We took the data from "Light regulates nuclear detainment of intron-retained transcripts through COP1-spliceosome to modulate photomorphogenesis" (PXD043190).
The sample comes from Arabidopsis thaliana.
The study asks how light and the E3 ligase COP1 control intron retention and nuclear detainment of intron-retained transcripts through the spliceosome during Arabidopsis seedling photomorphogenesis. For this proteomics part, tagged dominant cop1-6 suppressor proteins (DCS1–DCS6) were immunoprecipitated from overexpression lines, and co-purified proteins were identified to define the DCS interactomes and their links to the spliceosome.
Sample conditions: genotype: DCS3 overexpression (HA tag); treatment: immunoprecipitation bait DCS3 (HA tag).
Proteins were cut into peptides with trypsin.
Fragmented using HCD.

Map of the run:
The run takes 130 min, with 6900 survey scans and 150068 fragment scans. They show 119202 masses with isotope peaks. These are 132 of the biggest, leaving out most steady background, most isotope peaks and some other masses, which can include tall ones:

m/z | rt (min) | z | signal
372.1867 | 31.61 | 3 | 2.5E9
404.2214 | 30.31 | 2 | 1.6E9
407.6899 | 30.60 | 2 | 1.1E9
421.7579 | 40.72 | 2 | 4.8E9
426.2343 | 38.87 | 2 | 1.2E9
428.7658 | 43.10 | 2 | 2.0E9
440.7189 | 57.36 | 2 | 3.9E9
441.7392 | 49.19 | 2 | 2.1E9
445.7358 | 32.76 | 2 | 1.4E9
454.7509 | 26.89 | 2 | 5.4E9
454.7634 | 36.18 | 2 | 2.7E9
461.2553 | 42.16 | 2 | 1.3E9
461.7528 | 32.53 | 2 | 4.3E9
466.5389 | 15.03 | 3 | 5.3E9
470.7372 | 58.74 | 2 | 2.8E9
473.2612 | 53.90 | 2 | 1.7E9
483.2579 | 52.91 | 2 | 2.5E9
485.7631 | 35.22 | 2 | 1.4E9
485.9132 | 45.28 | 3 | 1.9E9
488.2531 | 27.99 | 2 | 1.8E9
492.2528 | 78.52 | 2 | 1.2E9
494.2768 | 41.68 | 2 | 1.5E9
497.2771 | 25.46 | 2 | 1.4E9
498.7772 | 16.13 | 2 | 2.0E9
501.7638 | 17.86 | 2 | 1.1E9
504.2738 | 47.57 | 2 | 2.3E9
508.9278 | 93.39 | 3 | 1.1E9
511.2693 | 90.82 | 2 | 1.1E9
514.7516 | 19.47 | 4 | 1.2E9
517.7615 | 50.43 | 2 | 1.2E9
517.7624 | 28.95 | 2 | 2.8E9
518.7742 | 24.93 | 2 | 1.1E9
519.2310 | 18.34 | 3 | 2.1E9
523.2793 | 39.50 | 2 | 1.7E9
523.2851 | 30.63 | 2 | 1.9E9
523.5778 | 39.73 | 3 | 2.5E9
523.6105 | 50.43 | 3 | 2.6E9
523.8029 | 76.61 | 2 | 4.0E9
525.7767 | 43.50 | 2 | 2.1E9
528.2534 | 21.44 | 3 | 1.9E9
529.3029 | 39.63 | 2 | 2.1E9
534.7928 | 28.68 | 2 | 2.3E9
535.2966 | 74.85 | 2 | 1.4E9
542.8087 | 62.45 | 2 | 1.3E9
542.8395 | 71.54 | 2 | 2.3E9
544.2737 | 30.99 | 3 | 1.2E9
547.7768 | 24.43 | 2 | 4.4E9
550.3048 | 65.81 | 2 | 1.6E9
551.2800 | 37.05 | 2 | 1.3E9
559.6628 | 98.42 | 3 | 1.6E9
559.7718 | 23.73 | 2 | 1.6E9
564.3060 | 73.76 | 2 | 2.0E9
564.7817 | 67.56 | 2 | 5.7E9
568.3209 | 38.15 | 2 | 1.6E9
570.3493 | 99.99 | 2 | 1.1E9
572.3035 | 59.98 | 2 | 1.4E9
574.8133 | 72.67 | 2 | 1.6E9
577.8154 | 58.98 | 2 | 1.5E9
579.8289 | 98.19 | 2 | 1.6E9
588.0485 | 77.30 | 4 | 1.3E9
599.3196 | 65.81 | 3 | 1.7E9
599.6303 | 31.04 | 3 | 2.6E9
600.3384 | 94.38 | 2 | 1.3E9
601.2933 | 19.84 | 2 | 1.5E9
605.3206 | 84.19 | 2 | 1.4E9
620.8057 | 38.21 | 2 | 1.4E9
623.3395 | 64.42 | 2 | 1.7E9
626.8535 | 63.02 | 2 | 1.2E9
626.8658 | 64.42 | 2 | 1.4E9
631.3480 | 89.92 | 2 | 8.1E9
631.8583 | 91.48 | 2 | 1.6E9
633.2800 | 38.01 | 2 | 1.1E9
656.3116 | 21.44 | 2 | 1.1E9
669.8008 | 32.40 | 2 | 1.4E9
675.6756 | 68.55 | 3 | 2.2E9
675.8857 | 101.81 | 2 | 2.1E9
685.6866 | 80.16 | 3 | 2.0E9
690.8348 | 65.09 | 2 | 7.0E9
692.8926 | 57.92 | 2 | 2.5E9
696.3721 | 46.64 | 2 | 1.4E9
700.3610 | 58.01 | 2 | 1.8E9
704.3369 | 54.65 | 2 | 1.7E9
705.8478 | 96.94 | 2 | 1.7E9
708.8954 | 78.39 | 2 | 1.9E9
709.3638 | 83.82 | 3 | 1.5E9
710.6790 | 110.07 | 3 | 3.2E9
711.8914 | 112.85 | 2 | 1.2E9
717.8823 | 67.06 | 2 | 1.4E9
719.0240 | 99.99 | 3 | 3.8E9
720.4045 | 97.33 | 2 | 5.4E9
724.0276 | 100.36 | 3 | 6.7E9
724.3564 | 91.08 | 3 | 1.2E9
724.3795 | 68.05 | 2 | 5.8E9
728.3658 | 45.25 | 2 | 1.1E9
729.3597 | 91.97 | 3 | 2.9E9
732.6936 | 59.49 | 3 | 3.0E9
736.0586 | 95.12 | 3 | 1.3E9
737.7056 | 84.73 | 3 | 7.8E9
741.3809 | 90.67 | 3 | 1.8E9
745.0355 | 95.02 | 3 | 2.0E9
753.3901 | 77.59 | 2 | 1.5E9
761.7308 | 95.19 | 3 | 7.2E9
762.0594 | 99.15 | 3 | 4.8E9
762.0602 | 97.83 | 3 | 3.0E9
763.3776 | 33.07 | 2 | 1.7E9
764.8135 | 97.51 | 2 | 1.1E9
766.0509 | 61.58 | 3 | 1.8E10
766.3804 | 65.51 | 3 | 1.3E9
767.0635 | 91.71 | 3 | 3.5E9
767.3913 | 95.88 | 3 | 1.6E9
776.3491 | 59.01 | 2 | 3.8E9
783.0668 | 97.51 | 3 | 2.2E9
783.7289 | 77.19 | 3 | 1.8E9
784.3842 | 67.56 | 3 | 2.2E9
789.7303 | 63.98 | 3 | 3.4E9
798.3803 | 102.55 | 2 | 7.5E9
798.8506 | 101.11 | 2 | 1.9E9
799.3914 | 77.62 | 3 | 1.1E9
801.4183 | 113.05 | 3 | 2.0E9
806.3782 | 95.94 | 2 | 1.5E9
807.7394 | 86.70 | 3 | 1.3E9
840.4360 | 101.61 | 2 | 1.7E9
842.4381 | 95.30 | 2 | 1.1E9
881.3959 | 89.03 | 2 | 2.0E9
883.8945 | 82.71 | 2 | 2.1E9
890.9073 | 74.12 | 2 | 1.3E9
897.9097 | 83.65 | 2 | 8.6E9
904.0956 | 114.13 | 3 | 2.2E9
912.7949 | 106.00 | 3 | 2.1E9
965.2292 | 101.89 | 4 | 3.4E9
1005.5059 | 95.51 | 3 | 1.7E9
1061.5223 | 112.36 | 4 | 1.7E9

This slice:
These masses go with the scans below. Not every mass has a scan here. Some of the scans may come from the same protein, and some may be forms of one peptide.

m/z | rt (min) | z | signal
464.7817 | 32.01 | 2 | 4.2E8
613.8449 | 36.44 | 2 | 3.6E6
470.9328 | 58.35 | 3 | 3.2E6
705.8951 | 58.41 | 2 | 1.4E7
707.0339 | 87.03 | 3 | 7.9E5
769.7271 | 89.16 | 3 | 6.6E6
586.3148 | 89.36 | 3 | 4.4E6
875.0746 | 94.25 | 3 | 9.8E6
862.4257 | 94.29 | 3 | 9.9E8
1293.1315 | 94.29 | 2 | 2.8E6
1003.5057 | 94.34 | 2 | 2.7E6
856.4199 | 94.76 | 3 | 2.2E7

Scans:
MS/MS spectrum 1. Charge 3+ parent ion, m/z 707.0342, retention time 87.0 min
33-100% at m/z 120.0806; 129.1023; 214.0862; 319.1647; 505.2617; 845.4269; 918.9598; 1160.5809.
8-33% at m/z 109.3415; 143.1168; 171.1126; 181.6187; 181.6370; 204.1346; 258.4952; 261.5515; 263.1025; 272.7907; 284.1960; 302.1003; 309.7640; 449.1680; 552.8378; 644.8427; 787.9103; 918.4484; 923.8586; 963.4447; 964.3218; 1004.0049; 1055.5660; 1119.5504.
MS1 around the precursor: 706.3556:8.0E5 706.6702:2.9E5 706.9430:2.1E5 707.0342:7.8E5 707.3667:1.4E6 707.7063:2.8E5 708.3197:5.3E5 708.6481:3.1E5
Identified fragments: 204.13 is y2 +GK; 319.16 is y3 +D; 505.26 is y5 +SV; 1160.58 is y12; 644.84 is y13^2+ +K; 918.45 is y18^2+; 171.11 is b2 +LG; 284.20 is b3 +I; 129.10 is y1-18; 143.12 is a2; 302.10 is int(DAD); 449.17 is int(FDAD); 120.08 is imm F
Call: LGIFDADVKPSGETAISVDGK - 0.90
Protein: Glyceraldehyde-3-phosphate dehydrogenase GAPA1, chloroplastic (GAPA1, P25856)

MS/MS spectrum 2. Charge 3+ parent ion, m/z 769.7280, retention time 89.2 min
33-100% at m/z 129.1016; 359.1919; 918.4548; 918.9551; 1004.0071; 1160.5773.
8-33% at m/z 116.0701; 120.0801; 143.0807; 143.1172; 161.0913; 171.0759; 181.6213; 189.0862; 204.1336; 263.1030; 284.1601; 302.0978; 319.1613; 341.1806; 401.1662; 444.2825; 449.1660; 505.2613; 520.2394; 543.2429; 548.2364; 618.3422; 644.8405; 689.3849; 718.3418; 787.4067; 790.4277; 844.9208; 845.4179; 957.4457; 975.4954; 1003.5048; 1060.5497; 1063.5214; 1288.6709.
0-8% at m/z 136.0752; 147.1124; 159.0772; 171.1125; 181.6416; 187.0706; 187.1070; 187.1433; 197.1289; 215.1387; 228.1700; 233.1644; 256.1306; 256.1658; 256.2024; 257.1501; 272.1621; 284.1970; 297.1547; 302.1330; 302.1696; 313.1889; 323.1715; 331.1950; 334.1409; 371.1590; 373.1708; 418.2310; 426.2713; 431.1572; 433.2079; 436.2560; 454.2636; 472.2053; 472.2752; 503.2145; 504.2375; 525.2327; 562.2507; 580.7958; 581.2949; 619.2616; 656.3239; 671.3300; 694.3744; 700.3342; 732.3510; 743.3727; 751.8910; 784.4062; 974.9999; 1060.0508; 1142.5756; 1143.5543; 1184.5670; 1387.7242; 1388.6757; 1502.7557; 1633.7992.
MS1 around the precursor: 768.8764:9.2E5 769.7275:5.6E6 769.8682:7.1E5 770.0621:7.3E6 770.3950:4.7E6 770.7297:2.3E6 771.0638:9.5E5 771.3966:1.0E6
Relative to scan 1, the neutral mass is about 188.08 Da heavier. Shared peaks include scan 1's y2, y3, y5, y12, y13^2+ and y18^2+. Moved by the same mass: that scan's b2 to 359.19 (b4 here), b3 to 472.28 (b5 here).
Identified fragments: 147.11 is y1 +K; 204.13 is y2 +G; 319.16 is y3 +D; 418.23 is y4 +V; 505.26 is y5 +S; 618.34 is y6 +I; 689.38 is y7 +A; 790.43 is y8 +T; 1063.52 is y11 +SGE; 1160.58 is y12 +P; 580.80 is y12^2+; 1288.67 is y13 +K; 644.84 is y13^2+; 1387.72 is y14 +V; 694.37 is y14^2+; 1502.76 is y15 +D; 751.89 is y15^2+; 787.41 is y16^2+ +A; 844.92 is y17^2+ +D; 918.45 is y18^2+ +F; 975.00 is y19^2+ +I; 1003.50 is y20^2+ +G; 1060.05 is y21^2+ +L; 189.09 is b2 +ST; 302.17 is b3 +L; 359.19 is b4 +G; 472.28 is b5 +I; 845.42 is b17^2+; 129.10 is y1-18; 187.11 is y2-17; 302.13 is y3-17; 1142.58 is y12-18; 1143.55 is y12-17; 743.37 is y15-17^2+; 171.08 is b2-18; 284.16 is b3-18; 341.18 is b4-18; 454.26 is b5-18; 161.09 is a2; 331.20 is a4; 444.28 is a5; 143.12 is int(LG-28); 159.08 is int(DA-28); 171.11 is int(LG); 187.07 is int(DA); 187.14 is int(TL-28); 197.13 is int(TL-18); 215.14 is int(TL); 228.17 is int(VK); 263.10 is int(FD); 272.16 is int(TLG); 284.20 is int(LGI); 302.10 is int(DAD); 313.19 is int(KPS); 334.14 is int(FDA); 401.17 is int(DADV); 433.21 is int(GIFD); 449.17 is int(FDAD); 472.21 is int(PSGET); 543.24 is int(PSGETA); 120.08 is imm F; 581.29 is y12^2+ isotope; 918.96 is y18^2+ isotope
Call: STLGIFDADVKPSGETAISVDGK - 0.99
Protein: Glyceraldehyde-3-phosphate dehydrogenase GAPA1, chloroplastic (GAPA1, P25856)

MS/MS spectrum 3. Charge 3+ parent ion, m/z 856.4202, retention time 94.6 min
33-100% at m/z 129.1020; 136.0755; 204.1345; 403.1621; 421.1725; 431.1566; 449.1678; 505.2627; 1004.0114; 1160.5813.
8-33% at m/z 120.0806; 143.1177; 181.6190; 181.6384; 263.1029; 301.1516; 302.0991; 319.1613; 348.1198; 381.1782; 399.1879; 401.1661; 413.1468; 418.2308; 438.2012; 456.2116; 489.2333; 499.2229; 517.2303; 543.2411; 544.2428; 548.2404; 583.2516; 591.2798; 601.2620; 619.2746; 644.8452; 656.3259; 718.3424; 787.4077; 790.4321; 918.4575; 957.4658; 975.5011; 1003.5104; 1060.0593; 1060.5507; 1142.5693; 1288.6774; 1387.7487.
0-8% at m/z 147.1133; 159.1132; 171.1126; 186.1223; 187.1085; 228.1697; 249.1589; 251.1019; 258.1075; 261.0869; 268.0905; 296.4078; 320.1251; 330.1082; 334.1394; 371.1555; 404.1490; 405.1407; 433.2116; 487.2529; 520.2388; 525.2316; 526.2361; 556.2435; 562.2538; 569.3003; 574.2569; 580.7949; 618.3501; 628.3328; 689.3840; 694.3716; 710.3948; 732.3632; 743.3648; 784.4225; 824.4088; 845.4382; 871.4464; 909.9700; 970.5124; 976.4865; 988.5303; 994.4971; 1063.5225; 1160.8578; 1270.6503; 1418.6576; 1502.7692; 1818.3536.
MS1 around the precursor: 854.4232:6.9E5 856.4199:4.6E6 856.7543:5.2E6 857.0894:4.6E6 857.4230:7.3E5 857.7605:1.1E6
Against scan 2, this peptide measures about 260.08 Da heavier. Shared peaks include scan 2's y13^2+, y14, y14^2+, y15, y16^2+, y18^2+, y20^2+ and y21^2+. Shifted by that mass: scan 2's b2 to 449.17 (b4 here), b3 to 562.25 (b5 here), b4 to 619.27 (b6 here), b5 to 732.36 (b7 here).
Identified fragments: 147.11 is y1 +K; 204.13 is y2 +G; 319.16 is y3 +D; 418.23 is y4 +V; 505.26 is y5 +S; 618.35 is y6 +I; 689.38 is y7 +A; 790.43 is y8 +T; 1063.52 is y11 +SGE; 1160.58 is y12 +P; 580.79 is y12^2+; 1288.68 is y13 +K; 644.85 is y13^2+; 1387.75 is y14 +V; 694.37 is y14^2+; 1502.77 is y15 +D; 787.41 is y16^2+ +A; 918.46 is y18^2+ +FD; 1003.51 is y20^2+ +GI; 1060.06 is y21^2+ +L; 261.09 is b2 +YD(-h2o); 348.12 is b3 +S; 449.17 is b4 +T; 562.25 is b5 +L; 619.27 is b6 +G; 732.36 is b7 +I; 129.10 is y1-18; 186.12 is y2-18; 187.11 is y2-17; 301.15 is y3-18; 487.25 is y5-18; 1142.57 is y12-18; 994.50 is y20-18^2+; 330.11 is b3-18; 431.16 is b4-18; 544.24 is b5-18; 601.26 is b6-18; 320.13 is a3; 421.17 is a4; 591.28 is a6; 143.12 is int(LG-28); 171.11 is int(LG); 228.17 is int(VK); 263.10 is int(FD); 302.10 is int(DAD); 334.14 is int(FDA); 371.16 is int(PSGE); 399.19 is int(D(-h2o)STL); 401.17 is int(DADV); 433.21 is int(GIFD); 543.24 is int(PSGETA); 120.08 is imm F; 136.08 is imm Y; 1004.01 is y20^2+ isotope
Call: YD(-h2o)STLGIFDADVKPSGETAISVDGK - 0.80; YDS(-h2o)TLGIFDADVKPSGETAISVDGK - 0.05
Same sequence; the site is what is uncertain.
Protein: Glyceraldehyde-3-phosphate dehydrogenase GAPA1, chloroplastic (GAPA1, P25856)

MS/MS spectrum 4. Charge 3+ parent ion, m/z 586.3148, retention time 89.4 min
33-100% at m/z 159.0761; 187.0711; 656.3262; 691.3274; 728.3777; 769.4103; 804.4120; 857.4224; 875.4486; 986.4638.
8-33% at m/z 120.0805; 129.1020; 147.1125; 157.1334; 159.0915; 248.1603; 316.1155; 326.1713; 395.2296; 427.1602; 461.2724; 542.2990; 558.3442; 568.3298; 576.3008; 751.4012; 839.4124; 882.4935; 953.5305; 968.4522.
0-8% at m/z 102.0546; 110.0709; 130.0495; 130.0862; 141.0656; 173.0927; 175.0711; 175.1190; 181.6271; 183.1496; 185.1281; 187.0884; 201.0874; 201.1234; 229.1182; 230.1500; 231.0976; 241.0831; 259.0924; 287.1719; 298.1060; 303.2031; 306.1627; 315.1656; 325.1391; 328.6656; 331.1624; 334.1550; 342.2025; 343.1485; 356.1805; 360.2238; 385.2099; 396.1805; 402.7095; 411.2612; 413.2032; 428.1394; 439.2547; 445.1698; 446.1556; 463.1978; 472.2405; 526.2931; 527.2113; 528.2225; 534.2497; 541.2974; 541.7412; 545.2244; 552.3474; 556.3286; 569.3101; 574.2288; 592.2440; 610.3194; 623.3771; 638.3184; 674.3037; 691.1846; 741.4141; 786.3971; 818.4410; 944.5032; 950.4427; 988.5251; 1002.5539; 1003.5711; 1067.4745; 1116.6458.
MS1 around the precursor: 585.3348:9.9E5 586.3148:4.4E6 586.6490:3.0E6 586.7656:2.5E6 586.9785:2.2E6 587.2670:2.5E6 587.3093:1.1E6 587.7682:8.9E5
Identified fragments: 147.11 is y1 +K; 303.20 is y3 +GV; 360.22 is y4 +G; 461.27 is y5 +T; 576.30 is y6 +D; 691.33 is y7 +N(deam); 804.41 is y8 +I; 402.71 is y8^2+; 875.45 is y9 +A; 988.53 is y10 +I; 331.16 is b3 +KDS; 541.30 is b5 +PL; 656.33 is b6 +D; 328.67 is b6^2+; 769.41 is b7 +I; 385.21 is b7^2+; 882.49 is b8 +I; 953.53 is b9 +A; 129.10 is y1-18; 130.09 is y1-17; 674.30 is y7-17; 786.40 is y8-18; 638.32 is b6-18; 751.40 is b7-18; 741.41 is a7; 141.07 is int(TG-18); 157.13 is int(IA-28); 159.08 is int(TG); 185.13 is int(IA); 201.12 is int(LD-28); 229.12 is int(LD); 315.17 is int(TGGV); 326.17 is int(PLD); 342.20 is int(LDI); 413.20 is int(DSPL); 439.25 is int(PLDI); 623.38 is int(PLDIIA)
Call: KDSPLDIIAIN(deam)DTGGVK - 0.99
Protein: Glyceraldehyde-3-phosphate dehydrogenase GAPA1, chloroplastic (GAPA1, P25856)

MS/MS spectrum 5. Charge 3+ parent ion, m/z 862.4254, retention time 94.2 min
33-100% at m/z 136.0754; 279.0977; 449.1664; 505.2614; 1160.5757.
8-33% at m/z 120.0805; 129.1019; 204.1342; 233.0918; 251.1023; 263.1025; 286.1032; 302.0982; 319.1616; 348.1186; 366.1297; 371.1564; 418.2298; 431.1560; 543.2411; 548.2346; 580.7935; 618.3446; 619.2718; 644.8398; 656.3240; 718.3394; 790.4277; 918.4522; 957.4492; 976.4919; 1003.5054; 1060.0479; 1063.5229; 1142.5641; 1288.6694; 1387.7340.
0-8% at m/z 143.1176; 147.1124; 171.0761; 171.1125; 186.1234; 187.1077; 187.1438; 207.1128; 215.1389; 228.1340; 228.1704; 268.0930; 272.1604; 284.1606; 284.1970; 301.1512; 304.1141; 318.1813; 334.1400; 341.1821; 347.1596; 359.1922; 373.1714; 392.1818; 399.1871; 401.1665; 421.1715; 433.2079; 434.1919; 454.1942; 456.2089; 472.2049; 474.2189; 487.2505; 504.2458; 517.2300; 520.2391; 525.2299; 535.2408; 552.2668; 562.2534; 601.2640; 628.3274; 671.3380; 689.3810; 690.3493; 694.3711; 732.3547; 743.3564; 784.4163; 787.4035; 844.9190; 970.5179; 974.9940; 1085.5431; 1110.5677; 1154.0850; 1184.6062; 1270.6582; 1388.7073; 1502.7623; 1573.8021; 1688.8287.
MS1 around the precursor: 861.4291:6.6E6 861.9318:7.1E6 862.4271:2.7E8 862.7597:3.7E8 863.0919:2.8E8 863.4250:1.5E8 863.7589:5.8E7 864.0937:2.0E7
Relative to scan 2, this peptide measures about 278.09 Da heavier. Shared peaks include that scan's y14^2+, y15, y16^2+, y17^2+, y18^2+, y19^2+, y20^2+ and y21^2+.
Identified fragments: 147.11 is y1 +K; 204.13 is y2 +G; 319.16 is y3 +D; 418.23 is y4 +V; 505.26 is y5 +S; 618.34 is y6 +I; 689.38 is y7 +A; 790.43 is y8 +T; 976.49 is y10 +GE; 1063.52 is y11 +S; 1160.58 is y12 +P; 580.79 is y12^2+; 1288.67 is y13 +K; 644.84 is y13^2+; 1387.73 is y14 +V; 694.37 is y14^2+; 1502.76 is y15 +D; 1573.80 is y16 +A; 787.40 is y16^2+; 1688.83 is y17 +D; 844.92 is y17^2+; 918.45 is y18^2+ +F; 974.99 is y19^2+ +I; 1003.51 is y20^2+ +G; 1060.05 is y21^2+ +L; 1110.57 is y22^2+ +T; 1154.09 is y23^2+ +S; 279.10 is b2 +YD; 366.13 is b3 +S; 129.10 is y1-18; 186.12 is y2-18; 187.11 is y2-17; 301.15 is y3-18; 487.25 is y5-18; 1142.56 is y12-18; 1270.66 is y13-18; 348.12 is b3-18; 449.17 is b4-18; 562.25 is b5-18; 619.27 is b6-18; 732.35 is b7-18; 251.10 is a2; 143.12 is int(LG-28); 171.11 is int(LG); 187.14 is int(TL-28); 215.14 is int(TL); 228.17 is int(VK); 263.10 is int(FD); 272.16 is int(TLG); 284.20 is int(LGI); 286.10 is int(DST-18); 302.10 is int(DAD); 304.11 is int(DST); 318.18 is int(GIF); 334.14 is int(FDA); 359.19 is int(STLG); 371.16 is int(PSGE); 401.17 is int(DADV); 433.21 is int(GIFD); 472.20 is int(PSGET); 543.24 is int(PSGETA); 120.08 is imm F; 136.08 is imm Y
Call: YDSTLGIFDADVKPSGETAISVDGK - 0.99
Protein: Glyceraldehyde-3-phosphate dehydrogenase GAPA1, chloroplastic (GAPA1, P25856)

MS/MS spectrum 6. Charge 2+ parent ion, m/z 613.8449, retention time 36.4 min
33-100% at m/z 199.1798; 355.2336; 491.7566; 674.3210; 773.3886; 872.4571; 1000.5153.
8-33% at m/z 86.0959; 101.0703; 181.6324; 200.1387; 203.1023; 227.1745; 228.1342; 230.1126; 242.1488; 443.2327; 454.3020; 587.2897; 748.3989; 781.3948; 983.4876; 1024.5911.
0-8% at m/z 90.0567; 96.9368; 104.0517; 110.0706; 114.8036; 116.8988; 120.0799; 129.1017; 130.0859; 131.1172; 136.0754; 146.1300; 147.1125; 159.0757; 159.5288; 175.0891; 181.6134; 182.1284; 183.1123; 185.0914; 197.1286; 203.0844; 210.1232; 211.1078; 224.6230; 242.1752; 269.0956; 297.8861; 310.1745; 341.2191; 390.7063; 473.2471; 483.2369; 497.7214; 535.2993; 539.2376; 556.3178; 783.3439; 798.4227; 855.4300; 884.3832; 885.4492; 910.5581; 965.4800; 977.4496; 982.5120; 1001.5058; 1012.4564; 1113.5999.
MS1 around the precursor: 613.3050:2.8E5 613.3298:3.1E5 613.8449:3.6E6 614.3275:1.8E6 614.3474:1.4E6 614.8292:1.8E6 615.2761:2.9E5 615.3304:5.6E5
Identified fragments: 203.10 is y2 +PS; 473.25 is y4 +RN; 587.29 is y5 +N; 674.32 is y6 +S; 773.39 is y7 +V; 872.46 is y8 +V; 1000.52 is y9 +Q; 1113.60 is y10 +I; 227.17 is b2 +II; 355.23 is b3 +Q; 454.30 is b4 +V; 1024.59 is b9; 185.09 is y2-18; 855.43 is y8-17; 982.51 is y9-18; 983.49 is y9-17; 491.76 is y9-18^2+; 199.18 is a2; 200.14 is int(QV-28); 228.13 is int(QV); 242.15 is int(IQ); 341.22 is int(IQV); 86.10 is imm L/I; 101.07 is imm Q
Call: IIQVVSNRNPS - 0.99
Protein: Glyceraldehyde-3-phosphate dehydrogenase GAPA1, chloroplastic (GAPA1, P25856)

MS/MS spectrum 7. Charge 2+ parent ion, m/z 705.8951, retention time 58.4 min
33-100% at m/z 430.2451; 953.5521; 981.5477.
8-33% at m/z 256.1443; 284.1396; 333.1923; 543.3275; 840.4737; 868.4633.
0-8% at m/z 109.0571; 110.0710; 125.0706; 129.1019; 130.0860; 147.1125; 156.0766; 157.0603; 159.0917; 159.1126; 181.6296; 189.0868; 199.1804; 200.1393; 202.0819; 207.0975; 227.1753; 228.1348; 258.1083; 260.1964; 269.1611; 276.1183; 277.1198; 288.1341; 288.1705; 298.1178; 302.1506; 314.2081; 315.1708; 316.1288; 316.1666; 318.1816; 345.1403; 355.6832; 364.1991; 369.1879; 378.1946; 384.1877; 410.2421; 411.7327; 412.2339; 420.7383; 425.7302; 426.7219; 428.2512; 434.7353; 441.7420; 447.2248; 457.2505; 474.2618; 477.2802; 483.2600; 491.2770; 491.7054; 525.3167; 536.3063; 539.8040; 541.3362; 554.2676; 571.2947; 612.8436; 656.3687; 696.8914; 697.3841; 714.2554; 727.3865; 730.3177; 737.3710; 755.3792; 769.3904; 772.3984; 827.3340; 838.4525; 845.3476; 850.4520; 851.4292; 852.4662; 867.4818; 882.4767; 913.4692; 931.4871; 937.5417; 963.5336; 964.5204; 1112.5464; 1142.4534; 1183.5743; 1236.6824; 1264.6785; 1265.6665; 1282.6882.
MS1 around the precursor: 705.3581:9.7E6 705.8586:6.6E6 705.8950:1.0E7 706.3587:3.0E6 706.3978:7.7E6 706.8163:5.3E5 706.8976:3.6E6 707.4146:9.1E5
Identified fragments: 147.11 is y1 +K; 333.19 is y2 +W; 430.25 is y3 +P; 543.33 is y4 +L; 612.84 is y10^2+; 457.25 is b4; 571.29 is b5 +N; 755.38 is b7 +PS; 378.19 is b7^2+; 868.46 is b8 +L; 434.74 is b8^2+; 981.55 is b9 +L; 491.28 is b9^2+; 539.80 is b10^2+ +P; 1264.68 is b11 +W; 129.10 is y1-18; 130.09 is y1-17; 316.17 is y2-17; 412.23 is y3-18; 525.32 is y4-18; 554.27 is b5-17; 737.37 is b7-18; 369.19 is b7-18^2+; 850.45 is b8-18; 851.43 is b8-17; 425.73 is b8-18^2+; 963.53 is b9-18; 964.52 is b9-17; 159.11 is a2; 727.39 is a7; 840.47 is a8; 953.55 is a9; 1236.68 is a11; 696.89 is parent-18^2+; 697.38 is parent-17^2+; 199.18 is int(LL-28); 202.08 is int(SN); 227.18 is int(LL); 256.14 is int(PW-28); 284.14 is int(PW); 314.21 is int(SLL); 159.09 is imm W
Call: VSNRNPSLLPWK - 0.99
Protein: Glyceraldehyde-3-phosphate dehydrogenase GAPA1, chloroplastic (GAPA1, P25856)

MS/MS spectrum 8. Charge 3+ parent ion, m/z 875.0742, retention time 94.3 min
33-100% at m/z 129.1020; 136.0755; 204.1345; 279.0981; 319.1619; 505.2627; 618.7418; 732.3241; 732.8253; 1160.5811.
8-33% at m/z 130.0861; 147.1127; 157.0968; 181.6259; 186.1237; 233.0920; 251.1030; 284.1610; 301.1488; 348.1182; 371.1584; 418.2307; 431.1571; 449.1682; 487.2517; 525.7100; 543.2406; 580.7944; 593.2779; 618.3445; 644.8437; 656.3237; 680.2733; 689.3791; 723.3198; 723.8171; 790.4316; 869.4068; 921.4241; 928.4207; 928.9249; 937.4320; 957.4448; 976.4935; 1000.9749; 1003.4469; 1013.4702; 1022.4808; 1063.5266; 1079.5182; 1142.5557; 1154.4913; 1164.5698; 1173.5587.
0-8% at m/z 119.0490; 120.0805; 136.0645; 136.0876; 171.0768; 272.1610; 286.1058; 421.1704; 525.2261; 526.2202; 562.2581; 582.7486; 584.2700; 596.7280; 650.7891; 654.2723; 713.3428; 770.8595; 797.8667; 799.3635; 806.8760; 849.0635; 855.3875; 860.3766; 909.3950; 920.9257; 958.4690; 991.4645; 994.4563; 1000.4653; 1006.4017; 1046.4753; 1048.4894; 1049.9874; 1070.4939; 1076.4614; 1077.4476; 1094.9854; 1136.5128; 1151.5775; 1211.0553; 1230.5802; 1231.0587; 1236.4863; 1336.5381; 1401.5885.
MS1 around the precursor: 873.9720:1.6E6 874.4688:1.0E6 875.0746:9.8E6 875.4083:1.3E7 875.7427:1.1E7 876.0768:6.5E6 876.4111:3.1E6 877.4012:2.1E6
Compared with scan 5, the neutral mass is about 37.95 Da heavier. Shared peaks include that scan's y6, y7, y8, y10, y11, y12, y12^2+ and y13^2+. Moved by the same mass, divided by the ion's charge: scan 5's y18^2+ to 937.43, y20^2+ to 1022.48.
Identified fragments: 147.11 is y1 +K; 204.13 is y2 +G; 319.16 is y3 +D; 418.23 is y4 +V; 505.26 is y5 +S; 618.34 is y6 +I; 689.38 is y7 +A; 790.43 is y8 +T; 976.49 is y10 +GE; 1063.53 is y11 +S; 1160.58 is y12 +P; 580.79 is y12^2+; 644.84 is y13^2+ +K; 770.86 is y15^2+ +D(ca)V; 937.43 is y18^2+ +FDA; 1022.48 is y20^2+ +GI; 1230.58 is y24^2+; 279.10 is b2 +YD; 1236.49 is b11; 732.32 is b13^2+ +VK; 1003.45 is b19^2+; 129.10 is y1-18; 130.09 is y1-17; 186.12 is y2-18; 301.15 is y3-18; 487.25 is y5-18; 797.87 is y16-17^2+; 855.39 is y17-17^2+; 928.42 is y18-18^2+; 928.92 is y18-17^2+; 1013.47 is y20-18^2+; 348.12 is b3-18; 449.17 is b4-18; 562.26 is b5-18; 994.46 is b9-18; 723.32 is b13-18^2+; 723.82 is b13-17^2+; 1094.99 is b21-17^2+; 251.10 is a2; 869.41 is parent-17^3+; 272.16 is int(TLG); 371.16 is int(PSGE); 543.24 is int(PSGETA); 120.08 is imm F; 136.08 is imm Y; 732.83 is b13^2+ isotope
Call: YDSTLGIFDADVKPSGETAISVDGK + a calcium ion in place of two protons (+37.947 Da) (site open) - 0.90
Protein: Glyceraldehyde-3-phosphate dehydrogenase GAPA1, chloroplastic (GAPA1, P25856)

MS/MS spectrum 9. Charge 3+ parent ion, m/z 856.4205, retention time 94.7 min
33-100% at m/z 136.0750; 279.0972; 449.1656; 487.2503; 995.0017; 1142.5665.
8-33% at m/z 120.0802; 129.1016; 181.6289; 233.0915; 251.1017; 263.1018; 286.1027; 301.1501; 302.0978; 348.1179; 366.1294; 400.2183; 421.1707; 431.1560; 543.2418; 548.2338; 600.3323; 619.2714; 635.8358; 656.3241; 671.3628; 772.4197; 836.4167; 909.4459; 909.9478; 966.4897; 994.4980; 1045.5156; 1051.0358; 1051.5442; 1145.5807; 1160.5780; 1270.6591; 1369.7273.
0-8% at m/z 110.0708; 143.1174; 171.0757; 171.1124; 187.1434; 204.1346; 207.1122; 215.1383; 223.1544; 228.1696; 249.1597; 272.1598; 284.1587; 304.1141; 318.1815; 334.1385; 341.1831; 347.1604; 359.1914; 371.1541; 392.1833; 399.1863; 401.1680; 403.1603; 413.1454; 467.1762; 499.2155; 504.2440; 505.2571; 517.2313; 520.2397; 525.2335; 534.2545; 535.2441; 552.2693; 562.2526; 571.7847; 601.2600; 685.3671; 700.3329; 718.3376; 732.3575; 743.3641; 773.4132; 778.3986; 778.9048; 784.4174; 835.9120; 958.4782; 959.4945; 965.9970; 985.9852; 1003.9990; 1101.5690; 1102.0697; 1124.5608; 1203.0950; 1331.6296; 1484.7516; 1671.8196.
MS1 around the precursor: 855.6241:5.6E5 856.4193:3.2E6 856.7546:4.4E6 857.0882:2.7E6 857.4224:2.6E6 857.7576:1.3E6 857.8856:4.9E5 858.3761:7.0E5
Identified fragments: none
Call: unidentified

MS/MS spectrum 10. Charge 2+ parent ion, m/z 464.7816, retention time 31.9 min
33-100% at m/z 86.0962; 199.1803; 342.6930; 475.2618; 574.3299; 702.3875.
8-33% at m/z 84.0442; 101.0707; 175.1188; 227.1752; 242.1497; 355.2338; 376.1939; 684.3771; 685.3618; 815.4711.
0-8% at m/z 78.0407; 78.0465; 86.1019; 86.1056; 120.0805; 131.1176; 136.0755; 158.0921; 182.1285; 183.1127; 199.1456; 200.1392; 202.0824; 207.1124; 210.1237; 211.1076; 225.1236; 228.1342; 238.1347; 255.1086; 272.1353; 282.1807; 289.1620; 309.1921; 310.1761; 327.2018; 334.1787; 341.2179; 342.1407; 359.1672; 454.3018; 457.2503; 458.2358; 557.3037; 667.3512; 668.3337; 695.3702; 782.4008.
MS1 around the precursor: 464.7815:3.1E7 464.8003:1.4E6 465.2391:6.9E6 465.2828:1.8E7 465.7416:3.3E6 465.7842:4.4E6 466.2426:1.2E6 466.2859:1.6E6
Relative to scan 6, this peptide measures about 298.13 Da lighter. Recurring here: that scan's b2, b3 and b4. Shifted by that mass: scan 6's y4 to 175.12 (y1 here), y5 to 289.16 (y2 here), y6 to 376.19 (y3 here), y7 to 475.26 (y4 here), y8 to 574.33 (y5 here).
Identified fragments: 175.12 is y1 +R; 289.16 is y2 +N; 376.19 is y3 +S; 475.26 is y4 +V; 238.13 is y4^2+; 574.33 is y5 +V; 702.39 is y6 +Q; 815.47 is y7 +I; 227.18 is b2 +II; 355.23 is b3 +Q; 454.30 is b4 +V; 158.09 is y1-17; 272.14 is y2-17; 359.17 is y3-17; 457.25 is y4-18; 458.24 is y4-17; 557.30 is y5-17; 684.38 is y6-18; 685.36 is y6-17; 342.69 is y6-18^2+; 199.18 is a2; 199.15 is int(VV); 200.14 is int(QV-28); 202.08 is int(SN); 228.13 is int(QV); 242.15 is int(IQ); 327.20 is int(QVV); 341.22 is int(IQV); 84.04 is imm Q-17; 86.10 is imm L/I; 101.07 is imm Q
Call: IIQVVSNR - 0.99
Protein: Glyceraldehyde-3-phosphate dehydrogenase GAPA1, chloroplastic (GAPA1, P25856)

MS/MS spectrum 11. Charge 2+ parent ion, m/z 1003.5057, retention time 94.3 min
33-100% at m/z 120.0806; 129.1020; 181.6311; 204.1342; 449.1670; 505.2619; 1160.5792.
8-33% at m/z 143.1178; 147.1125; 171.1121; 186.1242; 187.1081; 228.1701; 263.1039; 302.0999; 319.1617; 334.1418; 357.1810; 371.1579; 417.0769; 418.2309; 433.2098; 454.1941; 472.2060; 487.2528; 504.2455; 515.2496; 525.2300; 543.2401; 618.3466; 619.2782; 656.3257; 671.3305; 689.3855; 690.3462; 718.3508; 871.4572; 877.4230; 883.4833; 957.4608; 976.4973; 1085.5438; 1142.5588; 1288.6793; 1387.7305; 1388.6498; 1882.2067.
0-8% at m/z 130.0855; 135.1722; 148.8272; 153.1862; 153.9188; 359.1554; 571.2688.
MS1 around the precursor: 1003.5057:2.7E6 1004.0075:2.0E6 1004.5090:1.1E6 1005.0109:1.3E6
Against scan 1, this peptide measures about 113.08 Da lighter. Recurring here: that scan's y2, y3, y5 and y12. Shifted by that mass: that scan's b3 to 171.11 (b2 here).
Identified fragments: 147.11 is y1 +K; 204.13 is y2 +G; 319.16 is y3 +D; 418.23 is y4 +V; 505.26 is y5 +S; 618.35 is y6 +I; 689.39 is y7 +A; 976.50 is y10 +GET; 1160.58 is y12 +PS; 1288.68 is y13 +K; 1387.73 is y14 +V; 171.11 is b2 +GI; 433.21 is b4 +FD; 504.25 is b5 +A; 619.28 is b6 +D; 718.35 is b7 +V; 1388.65 is b14; 129.10 is y1-18; 130.09 is y1-17; 186.12 is y2-18; 187.11 is y2-17; 487.25 is y5-18; 1142.56 is y12-18; 143.12 is a2; 690.35 is a7; 228.17 is int(VK); 263.10 is int(FD); 302.10 is int(DAD); 334.14 is int(FDA); 359.16 is int(GETA); 371.16 is int(PSGE); 449.17 is int(FDAD); 472.21 is int(PSGET); 543.24 is int(PSGETA); 120.08 is imm F
Call: GIFDADVKPSGETAISVDGK - 0.99
Protein: Glyceraldehyde-3-phosphate dehydrogenase GAPA1, chloroplastic (GAPA1, P25856)

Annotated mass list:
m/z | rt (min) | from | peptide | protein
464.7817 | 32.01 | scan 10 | IIQVVSNR | GAPA1
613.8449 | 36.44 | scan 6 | IIQVVSNRNPS | GAPA1
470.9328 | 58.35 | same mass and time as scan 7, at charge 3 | VSNRNPSLLPWK | GAPA1
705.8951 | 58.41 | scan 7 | VSNRNPSLLPWK | GAPA1
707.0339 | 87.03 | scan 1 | LGIFDADVKPSGETAISVDGK | GAPA1
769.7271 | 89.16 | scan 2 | STLGIFDADVKPSGETAISVDGK | GAPA1
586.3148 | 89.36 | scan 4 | KDSPLDIIAIN(deam)DTGGVK | GAPA1
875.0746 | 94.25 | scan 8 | YDSTLGIFDADVKPSGETAISVDGK, carrying a calcium ion in place of two protons (+37.947 Da) at an undetermined site | GAPA1
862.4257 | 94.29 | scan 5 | YDSTLGIFDADVKPSGETAISVDGK | GAPA1
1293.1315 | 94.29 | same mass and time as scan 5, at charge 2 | YDSTLGIFDADVKPSGETAISVDGK | GAPA1
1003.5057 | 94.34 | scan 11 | GIFDADVKPSGETAISVDGK | GAPA1
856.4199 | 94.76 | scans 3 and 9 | YD(-h2o)STLGIFDADVKPSGETAISVDGK (site uncertain) | GAPA1

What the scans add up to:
- Scans 1, 2, 3, 4, 5, 6, 7, 8, 10 and 11: 8 peptides of Glyceraldehyde-3-phosphate dehydrogenase GAPA1, chloroplastic (GAPA1, P25856). These scans cover residues 84-100 and 108-148 of its 396 residues.